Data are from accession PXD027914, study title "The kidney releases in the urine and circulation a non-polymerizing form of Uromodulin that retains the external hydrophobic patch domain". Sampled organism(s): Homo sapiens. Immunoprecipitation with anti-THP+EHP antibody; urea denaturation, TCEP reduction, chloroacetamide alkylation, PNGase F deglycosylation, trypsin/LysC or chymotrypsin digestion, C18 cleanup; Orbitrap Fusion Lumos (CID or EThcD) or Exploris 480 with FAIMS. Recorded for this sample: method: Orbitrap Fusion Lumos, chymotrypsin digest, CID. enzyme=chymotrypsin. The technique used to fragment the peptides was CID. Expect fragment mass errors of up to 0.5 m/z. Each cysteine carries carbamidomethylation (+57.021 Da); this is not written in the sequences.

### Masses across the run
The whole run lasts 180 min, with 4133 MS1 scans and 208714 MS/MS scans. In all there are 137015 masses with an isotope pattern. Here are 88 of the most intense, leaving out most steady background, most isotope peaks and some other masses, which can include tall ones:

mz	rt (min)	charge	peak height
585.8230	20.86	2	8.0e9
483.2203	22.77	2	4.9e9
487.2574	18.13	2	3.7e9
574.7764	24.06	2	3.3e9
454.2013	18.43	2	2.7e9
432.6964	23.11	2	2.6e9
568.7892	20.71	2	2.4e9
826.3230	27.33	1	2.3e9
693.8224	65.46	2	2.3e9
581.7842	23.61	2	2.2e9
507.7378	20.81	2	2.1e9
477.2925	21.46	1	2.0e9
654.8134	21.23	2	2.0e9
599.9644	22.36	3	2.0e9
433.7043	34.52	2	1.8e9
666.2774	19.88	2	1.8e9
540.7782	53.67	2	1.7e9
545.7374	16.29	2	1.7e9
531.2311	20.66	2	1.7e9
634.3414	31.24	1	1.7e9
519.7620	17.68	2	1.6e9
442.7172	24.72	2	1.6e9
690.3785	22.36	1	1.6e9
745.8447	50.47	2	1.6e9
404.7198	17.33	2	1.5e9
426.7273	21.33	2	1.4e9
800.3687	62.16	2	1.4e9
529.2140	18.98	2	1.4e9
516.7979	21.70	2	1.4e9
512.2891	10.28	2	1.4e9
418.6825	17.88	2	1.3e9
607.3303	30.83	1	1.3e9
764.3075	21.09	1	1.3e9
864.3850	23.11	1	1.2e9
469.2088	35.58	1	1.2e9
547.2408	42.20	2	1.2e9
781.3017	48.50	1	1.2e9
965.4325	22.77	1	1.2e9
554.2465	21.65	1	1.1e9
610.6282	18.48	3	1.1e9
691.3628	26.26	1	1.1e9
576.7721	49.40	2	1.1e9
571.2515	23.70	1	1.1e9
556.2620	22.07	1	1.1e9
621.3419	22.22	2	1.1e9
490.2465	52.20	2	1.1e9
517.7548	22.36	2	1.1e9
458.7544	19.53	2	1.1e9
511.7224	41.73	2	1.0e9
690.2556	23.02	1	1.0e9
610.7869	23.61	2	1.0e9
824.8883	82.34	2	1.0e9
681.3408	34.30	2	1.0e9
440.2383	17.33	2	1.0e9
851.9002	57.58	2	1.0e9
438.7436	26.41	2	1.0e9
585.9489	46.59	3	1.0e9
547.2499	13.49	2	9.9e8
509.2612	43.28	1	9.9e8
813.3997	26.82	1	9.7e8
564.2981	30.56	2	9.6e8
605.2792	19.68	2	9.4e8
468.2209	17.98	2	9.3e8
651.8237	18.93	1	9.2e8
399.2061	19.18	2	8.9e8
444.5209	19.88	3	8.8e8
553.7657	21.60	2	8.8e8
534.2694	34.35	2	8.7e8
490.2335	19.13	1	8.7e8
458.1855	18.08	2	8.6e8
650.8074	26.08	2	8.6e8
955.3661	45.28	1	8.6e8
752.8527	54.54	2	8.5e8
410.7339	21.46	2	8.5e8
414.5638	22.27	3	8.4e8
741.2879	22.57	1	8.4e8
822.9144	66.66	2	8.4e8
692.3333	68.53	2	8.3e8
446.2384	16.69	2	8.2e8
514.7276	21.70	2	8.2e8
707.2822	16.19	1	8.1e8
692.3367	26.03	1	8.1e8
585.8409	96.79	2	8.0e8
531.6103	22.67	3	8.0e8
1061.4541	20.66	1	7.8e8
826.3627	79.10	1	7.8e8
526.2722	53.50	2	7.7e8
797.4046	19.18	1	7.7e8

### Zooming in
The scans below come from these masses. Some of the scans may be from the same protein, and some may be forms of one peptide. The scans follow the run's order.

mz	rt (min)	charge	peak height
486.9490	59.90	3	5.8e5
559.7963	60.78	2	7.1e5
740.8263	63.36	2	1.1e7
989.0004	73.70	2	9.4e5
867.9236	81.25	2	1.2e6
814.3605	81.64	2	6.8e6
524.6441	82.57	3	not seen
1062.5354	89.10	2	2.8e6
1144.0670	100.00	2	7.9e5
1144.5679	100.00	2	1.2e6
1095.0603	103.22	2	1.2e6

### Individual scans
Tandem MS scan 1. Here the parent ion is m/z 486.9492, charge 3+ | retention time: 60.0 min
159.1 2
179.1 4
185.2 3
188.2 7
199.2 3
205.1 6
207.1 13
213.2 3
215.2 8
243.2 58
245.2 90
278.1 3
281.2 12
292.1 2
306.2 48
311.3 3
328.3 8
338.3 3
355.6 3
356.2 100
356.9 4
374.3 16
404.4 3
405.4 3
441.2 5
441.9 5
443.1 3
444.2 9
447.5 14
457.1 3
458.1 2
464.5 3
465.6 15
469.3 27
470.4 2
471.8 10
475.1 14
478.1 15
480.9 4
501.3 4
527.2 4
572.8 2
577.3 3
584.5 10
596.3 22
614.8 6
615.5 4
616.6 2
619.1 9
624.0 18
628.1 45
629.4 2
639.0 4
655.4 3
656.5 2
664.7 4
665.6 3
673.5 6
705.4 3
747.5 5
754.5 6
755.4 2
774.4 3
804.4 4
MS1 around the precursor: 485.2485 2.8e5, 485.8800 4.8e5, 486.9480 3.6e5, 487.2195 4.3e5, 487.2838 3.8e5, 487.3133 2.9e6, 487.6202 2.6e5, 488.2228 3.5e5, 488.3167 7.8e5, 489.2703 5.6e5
Fragment annotation:
205.1 → y1 +W
292.1 → y2 +S
577.3 → y5 +LGD
705.4 → y6 +K
804.4 → y7 +V
624.0 → y11 2+
673.5 → y12 2+ +V
213.2 → b2 +LV
655.4 → b6
328.3 → b6 2+
754.5 → b7 +V
584.5 → b11 2+
628.1 → b12 2+ +S
619.1 → b12-H2O 2+
185.2 → a2
159.1 → imm W
755.4 → b7 iso1
Top candidate: LVKSVQVKLGDSW (confidence 99%)
From: Pancreatic adenocarcinoma up-regulated factor (ZG16B, Q96DA0)

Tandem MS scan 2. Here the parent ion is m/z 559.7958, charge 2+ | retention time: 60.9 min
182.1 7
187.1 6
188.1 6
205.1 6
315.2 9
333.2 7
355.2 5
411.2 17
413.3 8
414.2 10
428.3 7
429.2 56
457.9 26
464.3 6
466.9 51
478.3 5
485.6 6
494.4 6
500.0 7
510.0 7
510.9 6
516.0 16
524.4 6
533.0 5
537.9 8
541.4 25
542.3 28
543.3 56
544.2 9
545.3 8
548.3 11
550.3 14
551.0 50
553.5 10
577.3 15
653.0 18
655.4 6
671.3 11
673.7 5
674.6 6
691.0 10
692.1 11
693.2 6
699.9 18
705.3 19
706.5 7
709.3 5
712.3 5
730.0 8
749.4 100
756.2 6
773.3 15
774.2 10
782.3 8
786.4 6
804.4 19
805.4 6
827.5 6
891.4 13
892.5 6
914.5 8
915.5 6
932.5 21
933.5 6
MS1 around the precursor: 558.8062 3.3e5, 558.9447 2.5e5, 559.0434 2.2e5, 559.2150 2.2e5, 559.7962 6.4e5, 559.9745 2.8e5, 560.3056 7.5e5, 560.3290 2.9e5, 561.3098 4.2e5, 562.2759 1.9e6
Against scan 1, the neutral mass is about 340.25 Da lighter. Recurring here: that scan's y1, y5, y6 and y7. Shifted by that mass: scan 1's b6 to 315.2 (b3 here), b7 to 414.2 (b4 here).
Fragment annotation:
205.1 → y1 +W
464.3 → y4 +GDS
577.3 → y5 +L
705.3 → y6 +K
804.4 → y7 +V
932.5 → y8 +Q
466.9 → y8 2+
315.2 → b3 +SVQ
414.2 → b4 +V
542.3 → b5 +K
655.4 → b6 +L
712.3 → b7 +G
827.5 → b8 +D
786.4 → y7-H2O
524.4 → b5-H2O
457.9 → b9 2+ or y8-H2O 2+
551.0 → precursor-H2O 2+
805.4 → y7 iso1
933.5 → y8 iso1
Top candidate: SVQVKLGDSW (confidence 99%)
From: Pancreatic adenocarcinoma up-regulated factor (ZG16B, Q96DA0)

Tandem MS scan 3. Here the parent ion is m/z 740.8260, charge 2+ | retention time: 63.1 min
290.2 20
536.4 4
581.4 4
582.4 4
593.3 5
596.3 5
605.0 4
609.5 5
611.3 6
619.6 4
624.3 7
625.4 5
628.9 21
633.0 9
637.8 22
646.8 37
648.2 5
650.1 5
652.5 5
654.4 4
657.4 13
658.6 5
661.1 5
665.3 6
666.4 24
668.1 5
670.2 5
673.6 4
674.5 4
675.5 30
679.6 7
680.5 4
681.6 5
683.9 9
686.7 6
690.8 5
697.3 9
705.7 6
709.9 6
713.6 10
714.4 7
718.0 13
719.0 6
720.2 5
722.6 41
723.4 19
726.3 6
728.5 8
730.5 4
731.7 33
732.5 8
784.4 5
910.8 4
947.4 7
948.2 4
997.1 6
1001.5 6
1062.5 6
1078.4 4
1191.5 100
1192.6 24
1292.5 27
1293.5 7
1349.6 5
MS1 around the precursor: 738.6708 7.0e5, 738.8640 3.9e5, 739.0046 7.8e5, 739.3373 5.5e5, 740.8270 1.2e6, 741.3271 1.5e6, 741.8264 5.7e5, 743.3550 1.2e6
Fragment annotation:
784.4 → y7
947.4 → y8 +Y
1062.5 → y9 +D
1191.5 → y10 +E
697.3 → b6
1078.4 → b9 +DHE
1349.6 → b12 +ITG
675.5 → b12 2+
666.4 → b12-H2O 2+
290.2 → y3 or b3
637.8 → y11-H2O 2+ or b11-H2O 2+
646.8 → y11 2+ or b11 2+
1292.5 → b11 or y11
731.7 → precursor-H2O 2+
1192.6 → y10 iso1
Top candidate: STTEDYDHEITGL (confidence 99%)
From: Pancreatic adenocarcinoma up-regulated factor (ZG16B, Q96DA0)

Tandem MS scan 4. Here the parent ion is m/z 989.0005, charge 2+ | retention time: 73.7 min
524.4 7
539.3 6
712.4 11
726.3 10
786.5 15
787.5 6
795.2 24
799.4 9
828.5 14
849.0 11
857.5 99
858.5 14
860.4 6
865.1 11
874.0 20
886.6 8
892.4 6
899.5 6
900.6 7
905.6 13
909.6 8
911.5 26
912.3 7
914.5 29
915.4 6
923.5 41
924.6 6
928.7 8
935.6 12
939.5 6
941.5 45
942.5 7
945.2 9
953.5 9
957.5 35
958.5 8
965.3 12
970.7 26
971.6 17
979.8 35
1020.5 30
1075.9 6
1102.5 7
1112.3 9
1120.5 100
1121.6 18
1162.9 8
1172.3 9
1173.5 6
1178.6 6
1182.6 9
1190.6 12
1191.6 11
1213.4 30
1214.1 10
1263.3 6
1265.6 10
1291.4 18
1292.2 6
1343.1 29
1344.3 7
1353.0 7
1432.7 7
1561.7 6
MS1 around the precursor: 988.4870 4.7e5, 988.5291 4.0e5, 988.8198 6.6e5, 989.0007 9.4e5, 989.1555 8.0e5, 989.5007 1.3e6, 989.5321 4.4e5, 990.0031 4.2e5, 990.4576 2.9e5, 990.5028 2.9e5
Fragment annotation:
857.5 → y8
1020.5 → y9 +Y
1178.6 → y11 +SA
1265.6 → y12 +S
712.4 → b7
799.4 → b8 +S
886.6 → b9 +S
957.5 → b10 +A
1120.5 → b11 +Y
1432.7 → b14 +PSQ
1561.7 → b15 +E
874.0 → b17 2+ +GQ
923.5 → b18 2+ +V
939.5 → b10-H2O
1102.5 → b11-H2O
979.8 → precursor-H2O 2+
858.5 → y8 iso1
958.5 → b10 iso1
1121.6 → b11 iso1
Top candidate: GKLDGQISSAYPSQEGQVL (confidence 99%)
From: Pancreatic adenocarcinoma up-regulated factor (ZG16B, Q96DA0)

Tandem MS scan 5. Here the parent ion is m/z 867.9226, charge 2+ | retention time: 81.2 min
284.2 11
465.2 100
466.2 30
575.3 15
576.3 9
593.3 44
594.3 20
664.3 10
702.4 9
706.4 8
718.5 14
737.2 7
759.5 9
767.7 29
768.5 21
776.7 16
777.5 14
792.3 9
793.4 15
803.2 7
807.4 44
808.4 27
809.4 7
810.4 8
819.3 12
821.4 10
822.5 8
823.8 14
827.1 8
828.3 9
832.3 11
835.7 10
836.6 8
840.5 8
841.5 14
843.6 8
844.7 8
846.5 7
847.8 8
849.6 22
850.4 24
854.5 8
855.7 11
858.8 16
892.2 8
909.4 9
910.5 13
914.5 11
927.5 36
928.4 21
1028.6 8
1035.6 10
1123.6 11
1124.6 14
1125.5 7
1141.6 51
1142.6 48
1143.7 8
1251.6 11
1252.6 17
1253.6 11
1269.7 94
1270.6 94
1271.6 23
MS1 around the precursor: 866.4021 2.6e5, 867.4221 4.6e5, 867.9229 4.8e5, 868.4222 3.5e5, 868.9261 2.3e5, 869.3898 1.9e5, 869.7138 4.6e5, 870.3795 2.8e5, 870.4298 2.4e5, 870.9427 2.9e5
Fragment annotation:
465.2 → y4
593.3 → y5 +Q
706.4 → y6 +L
807.4 → y7 +T
1035.6 → y9 +EV
828.3 → b9
927.5 → b10 +V
1028.6 → b11 +T
1141.6 → b12 +L
1269.7 → b13 +Q
810.4 → b9-H2O
909.4 → b10-H2O
910.5 → b10-NH3
1123.6 → b12-H2O
1124.6 → b12-NH3
1251.6 → b13-H2O
1252.6 → b13-NH3
466.2 → y4 iso1
594.3 → y5 iso1
808.4 → y7 iso1
928.4 → b10 iso1
1125.5 → b12-NH3 iso1
1253.6 → b13-NH3 iso1
1270.6 → b13 iso1
Top candidate: GALGGNTQEVTLQPGEY at M+1 (confidence 90%)
From: Pancreatic adenocarcinoma up-regulated factor (ZG16B, Q96DA0)

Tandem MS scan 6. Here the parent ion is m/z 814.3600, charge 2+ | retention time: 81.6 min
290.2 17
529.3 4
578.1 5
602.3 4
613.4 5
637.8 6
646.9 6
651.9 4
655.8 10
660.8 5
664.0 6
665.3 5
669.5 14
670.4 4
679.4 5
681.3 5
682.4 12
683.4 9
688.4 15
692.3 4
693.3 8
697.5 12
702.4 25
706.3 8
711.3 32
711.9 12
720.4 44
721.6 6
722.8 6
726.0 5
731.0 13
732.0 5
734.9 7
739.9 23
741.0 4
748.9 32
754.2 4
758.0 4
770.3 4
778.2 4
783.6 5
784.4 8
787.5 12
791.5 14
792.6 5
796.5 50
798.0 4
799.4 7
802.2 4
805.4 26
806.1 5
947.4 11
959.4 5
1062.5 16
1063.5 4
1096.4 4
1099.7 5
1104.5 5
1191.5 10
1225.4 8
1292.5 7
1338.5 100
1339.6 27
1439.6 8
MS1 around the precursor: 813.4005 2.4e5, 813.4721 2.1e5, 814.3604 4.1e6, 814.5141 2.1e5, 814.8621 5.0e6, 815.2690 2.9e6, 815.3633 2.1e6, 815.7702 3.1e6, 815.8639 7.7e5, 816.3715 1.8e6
Relative to scan 3, the neutral mass is about 147.07 Da heavier. The peaks in common include scan 3's y7, y8, y9 and y10. Moved by the same mass, divided by the ion's charge: scan 3's b9 to 1225.4 (b10 here), b12 2+ to 748.9 (b13 2+ here).
Fragment annotation:
290.2 → y3 +TGL
784.4 → y7
947.4 → y8 +Y
1062.5 → y9 +D
1191.5 → y10 +E
1292.5 → y11 +T
646.9 → y11 2+
697.5 → y12 2+ +T
681.3 → b6
959.4 → b8 +YD
1096.4 → b9 +H
1225.4 → b10 +E
1338.5 → b11 +I
1439.6 → b12 +T
720.4 → b12 2+
748.9 → b13 2+ +G
688.4 → y12-H2O 2+
711.3 → b12-H2O 2+
739.9 → b13-H2O 2+
805.4 → precursor-H2O 2+
1063.5 → y9 iso1
1339.6 → b11 iso1
Top candidate: FSTTEDYDHEITGL (confidence 99%)
From: Pancreatic adenocarcinoma up-regulated factor (ZG16B, Q96DA0)

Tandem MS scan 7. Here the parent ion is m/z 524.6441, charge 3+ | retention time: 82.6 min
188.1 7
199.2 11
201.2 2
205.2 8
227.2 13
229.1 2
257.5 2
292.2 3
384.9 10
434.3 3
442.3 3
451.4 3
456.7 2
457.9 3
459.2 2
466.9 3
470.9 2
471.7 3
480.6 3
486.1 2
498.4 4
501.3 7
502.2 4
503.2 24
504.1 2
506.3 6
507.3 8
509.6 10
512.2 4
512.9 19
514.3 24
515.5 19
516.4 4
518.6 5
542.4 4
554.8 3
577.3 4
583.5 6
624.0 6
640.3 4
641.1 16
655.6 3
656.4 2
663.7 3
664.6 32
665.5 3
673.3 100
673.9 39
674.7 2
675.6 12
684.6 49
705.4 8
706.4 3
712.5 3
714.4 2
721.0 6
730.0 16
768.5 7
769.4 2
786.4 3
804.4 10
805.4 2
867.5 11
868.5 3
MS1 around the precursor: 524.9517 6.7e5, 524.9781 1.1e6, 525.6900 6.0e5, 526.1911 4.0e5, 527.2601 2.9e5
Relative to scan 1, this peptide measures about 113.08 Da heavier. The peaks in common include that scan's y1, y2, y5, y6, y7, y11 2+ and y12 2+. Shifted by that mass, divided by the ion's charge: scan 1's b6 to 768.5 (b7 here), b6 2+ to 384.9 (b7 2+ here), b7 to 867.5 (b8 here), b11 2+ to 641.1 (b12 2+ here), b12 2+ to 684.6 (b13 2+ here).
Fragment annotation:
205.2 → y1 +W
292.2 → y2 +S
577.3 → y5 +LGD
705.4 → y6 +K
804.4 → y7 +V
466.9 → y8 2+ +Q
624.0 → y11 2+ +KSV
673.3 → y12 2+ +V
730.0 → y13 2+ +L
227.2 → b2 +LL
768.5 → b7
384.9 → b7 2+
867.5 → b8 +V
434.3 → b8 2+
498.4 → b9 2+ +K
583.5 → b11 2+ +LG
641.1 → b12 2+ +D
684.6 → b13 2+ +S
786.4 → y7-H2O
664.6 → y12-H2O 2+
675.6 → b13-H2O 2+
199.2 → a2
706.4 → y6 iso1
769.4 → b7 iso1
805.4 → y7 iso1
868.5 → b8 iso1
Top candidate: LLVKSVQVKLGDSW (confidence 99%)
From: Pancreatic adenocarcinoma up-regulated factor (ZG16B, Q96DA0)

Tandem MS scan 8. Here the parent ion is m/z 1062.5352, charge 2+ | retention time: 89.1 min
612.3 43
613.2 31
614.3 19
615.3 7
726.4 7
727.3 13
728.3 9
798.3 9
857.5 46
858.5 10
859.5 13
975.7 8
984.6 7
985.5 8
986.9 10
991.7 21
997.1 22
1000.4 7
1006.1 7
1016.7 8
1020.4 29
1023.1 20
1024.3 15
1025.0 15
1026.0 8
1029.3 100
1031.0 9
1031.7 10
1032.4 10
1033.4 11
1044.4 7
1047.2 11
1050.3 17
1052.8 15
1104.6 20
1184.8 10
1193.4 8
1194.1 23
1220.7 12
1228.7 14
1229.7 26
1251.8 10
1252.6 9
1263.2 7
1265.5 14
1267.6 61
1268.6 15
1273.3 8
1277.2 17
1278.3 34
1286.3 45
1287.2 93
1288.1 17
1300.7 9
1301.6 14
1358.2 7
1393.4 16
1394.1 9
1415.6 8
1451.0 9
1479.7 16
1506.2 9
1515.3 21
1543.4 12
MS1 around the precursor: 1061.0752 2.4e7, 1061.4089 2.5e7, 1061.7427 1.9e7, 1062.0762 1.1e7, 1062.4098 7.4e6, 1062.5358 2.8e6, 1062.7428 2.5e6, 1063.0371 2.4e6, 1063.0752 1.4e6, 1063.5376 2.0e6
Relative to scan 4, this peptide measures about 147.07 Da heavier. Recurring here: scan 4's y8, y9 and y12. Shifted by that mass: that scan's b7 to 859.5 (b8 here), b9 to 1033.4 (b10 here), b10 to 1104.6 (b11 here), b11 to 1267.6 (b12 here).
Fragment annotation:
857.5 → y8
1020.4 → y9 +Y
1265.5 → y12 +SSA
859.5 → b8
1033.4 → b10 +SS
1104.6 → b11 +A
1267.6 → b12 +Y
726.4 → b14 2+ +PS
1016.7 → b10-NH3
858.5 → y8 iso1
1268.6 → b12 iso1
Top candidate: FGKLDGQISSAYPSQEGQVL (confidence 90%)
From: Pancreatic adenocarcinoma up-regulated factor (ZG16B, Q96DA0)

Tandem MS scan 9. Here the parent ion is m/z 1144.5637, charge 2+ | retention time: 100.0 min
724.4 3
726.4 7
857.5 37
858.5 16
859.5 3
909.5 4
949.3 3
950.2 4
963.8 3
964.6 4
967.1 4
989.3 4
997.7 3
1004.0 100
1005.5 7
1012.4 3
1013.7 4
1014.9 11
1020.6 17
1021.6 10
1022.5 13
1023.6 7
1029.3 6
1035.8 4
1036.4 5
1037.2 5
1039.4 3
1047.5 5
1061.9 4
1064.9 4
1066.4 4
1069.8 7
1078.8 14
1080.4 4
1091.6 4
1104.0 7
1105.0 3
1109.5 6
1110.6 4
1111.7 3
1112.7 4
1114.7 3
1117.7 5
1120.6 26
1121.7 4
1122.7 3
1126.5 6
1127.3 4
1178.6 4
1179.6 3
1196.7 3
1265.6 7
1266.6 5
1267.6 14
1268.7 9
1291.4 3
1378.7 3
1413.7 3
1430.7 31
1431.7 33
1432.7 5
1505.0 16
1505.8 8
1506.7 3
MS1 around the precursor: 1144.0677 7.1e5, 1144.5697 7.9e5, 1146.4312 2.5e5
Fragment annotation:
857.5 → y8
1020.6 → y9 +Y
1265.6 → y12 +SSA
1378.7 → y13 +I
724.4 → b6
909.5 → b8 +GQ
1022.5 → b9 +I
1109.5 → b10 +S
1196.7 → b11 +S
1267.6 → b12 +A
1430.7 → b13 +Y
1078.8 → b20 2+
1005.5 → b9-NH3
1413.7 → b13-NH3
858.5 → y8 iso1
1021.6 → y9 iso1
1023.6 → b9 iso1
1110.6 → b10 iso1
1266.6 → y12 iso1
1268.7 → b12 iso1
1431.7 → b13 iso1
Top candidate: YFGKLDGQISSAYPSQEGQVL at M+1 (confidence 98%)
From: Pancreatic adenocarcinoma up-regulated factor (ZG16B, Q96DA0)

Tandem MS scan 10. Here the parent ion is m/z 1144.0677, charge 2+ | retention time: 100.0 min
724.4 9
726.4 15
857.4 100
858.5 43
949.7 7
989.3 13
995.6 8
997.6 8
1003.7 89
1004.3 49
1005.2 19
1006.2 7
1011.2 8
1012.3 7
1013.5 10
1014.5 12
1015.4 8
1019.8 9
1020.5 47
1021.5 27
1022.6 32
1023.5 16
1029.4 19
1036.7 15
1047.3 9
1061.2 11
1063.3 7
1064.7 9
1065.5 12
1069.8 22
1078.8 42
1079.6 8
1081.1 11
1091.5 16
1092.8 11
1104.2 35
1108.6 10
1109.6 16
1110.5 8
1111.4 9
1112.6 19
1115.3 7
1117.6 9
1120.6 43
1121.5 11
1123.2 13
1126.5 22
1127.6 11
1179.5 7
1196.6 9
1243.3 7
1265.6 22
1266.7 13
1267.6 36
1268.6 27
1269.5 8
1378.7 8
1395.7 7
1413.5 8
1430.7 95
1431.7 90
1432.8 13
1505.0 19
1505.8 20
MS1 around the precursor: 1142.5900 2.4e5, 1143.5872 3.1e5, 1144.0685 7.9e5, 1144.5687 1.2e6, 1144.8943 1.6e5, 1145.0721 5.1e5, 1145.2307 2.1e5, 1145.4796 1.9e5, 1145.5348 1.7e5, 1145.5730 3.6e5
Compared with scan 8, the neutral mass is about 163.07 Da heavier. Shared peaks include that scan's y8, y9 and y12. Shifted by that mass: that scan's b8 to 1022.6 (b9 here), b10 to 1196.6 (b11 here), b11 to 1267.6 (b12 here), b12 to 1430.7 (b13 here).
Fragment annotation:
857.4 → y8
1020.5 → y9 +Y
1265.6 → y12 +SSA
1378.7 → y13 +I
724.4 → b6
1022.6 → b9 +GQI
1109.6 → b10 +S
1196.6 → b11 +S
1267.6 → b12 +A
1430.7 → b13 +Y
1078.8 → b20 2+
1179.5 → b11-NH3
1413.5 → b13-NH3
1091.5 → y10 or b10-H2O
858.5 → y8 iso1
1021.5 → y9 iso1
1023.5 → b9 iso1
1110.5 → b10 iso1
1266.7 → y12 iso1
1268.6 → b12 iso1
1431.7 → b13 iso1
Top candidate: YFGKLDGQISSAYPSQEGQVL (confidence 99%)
From: Pancreatic adenocarcinoma up-regulated factor (ZG16B, Q96DA0)

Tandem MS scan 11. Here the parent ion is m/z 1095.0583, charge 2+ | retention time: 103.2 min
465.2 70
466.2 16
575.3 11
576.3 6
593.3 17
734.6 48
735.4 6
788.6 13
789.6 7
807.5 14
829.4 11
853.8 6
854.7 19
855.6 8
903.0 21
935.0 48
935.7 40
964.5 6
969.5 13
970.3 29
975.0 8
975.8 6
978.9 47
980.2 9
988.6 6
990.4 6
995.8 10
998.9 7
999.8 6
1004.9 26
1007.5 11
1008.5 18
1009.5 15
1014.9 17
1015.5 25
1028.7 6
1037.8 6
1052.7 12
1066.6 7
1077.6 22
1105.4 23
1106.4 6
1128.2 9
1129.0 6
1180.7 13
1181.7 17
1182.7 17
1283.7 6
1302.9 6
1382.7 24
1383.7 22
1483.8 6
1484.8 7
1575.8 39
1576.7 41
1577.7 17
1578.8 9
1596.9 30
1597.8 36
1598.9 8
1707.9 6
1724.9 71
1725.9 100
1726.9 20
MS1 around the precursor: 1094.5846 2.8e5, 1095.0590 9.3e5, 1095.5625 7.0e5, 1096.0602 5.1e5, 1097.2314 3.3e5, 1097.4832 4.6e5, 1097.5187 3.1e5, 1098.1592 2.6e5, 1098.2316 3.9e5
Fragment annotation:
465.2 → y4
593.3 → y5 +Q
807.5 → y7 +TL
1037.8 → y20 2+
1283.7 → b13
1382.7 → b14 +V
1483.8 → b15 +T
1596.9 → b16 +L
1724.9 → b17 +Q
575.3 → y5-H2O
1028.7 → y20-H2O 2+
1008.5 → b11-H2O
1707.9 → b17-NH3
466.2 → y4 iso1
1383.7 → b14 iso1
1484.8 → b15 iso1
1597.8 → b16 iso1
Top candidate: DVKLGALGGNTQEVTLQPGEY (confidence 90%)
From: Pancreatic adenocarcinoma up-regulated factor (ZG16B, Q96DA0)

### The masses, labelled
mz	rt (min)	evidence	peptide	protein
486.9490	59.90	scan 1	LVKSVQVKLGDSW	ZG16B
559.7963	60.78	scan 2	SVQVKLGDSW	ZG16B
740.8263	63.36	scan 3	STTEDYDHEITGL	ZG16B
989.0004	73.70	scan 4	GKLDGQISSAYPSQEGQVL	ZG16B
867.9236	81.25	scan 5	GALGGNTQEVTLQPGEY at M+1	ZG16B
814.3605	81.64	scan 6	FSTTEDYDHEITGL	ZG16B
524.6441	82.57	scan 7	LLVKSVQVKLGDSW	ZG16B
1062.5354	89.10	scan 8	FGKLDGQISSAYPSQEGQVL	ZG16B
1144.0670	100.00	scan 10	YFGKLDGQISSAYPSQEGQVL	ZG16B
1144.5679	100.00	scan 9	YFGKLDGQISSAYPSQEGQVL at M+1	ZG16B
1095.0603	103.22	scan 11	DVKLGALGGNTQEVTLQPGEY	ZG16B

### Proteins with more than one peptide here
- Scans 1, 2, 3, 4, 5, 6, 7, 8, 9, 10 and 11: 10 peptides of Pancreatic adenocarcinoma up-regulated factor (ZG16B, Q96DA0). These scans cover residues 28-41, 48-82 and 108-128 of its 172 residues.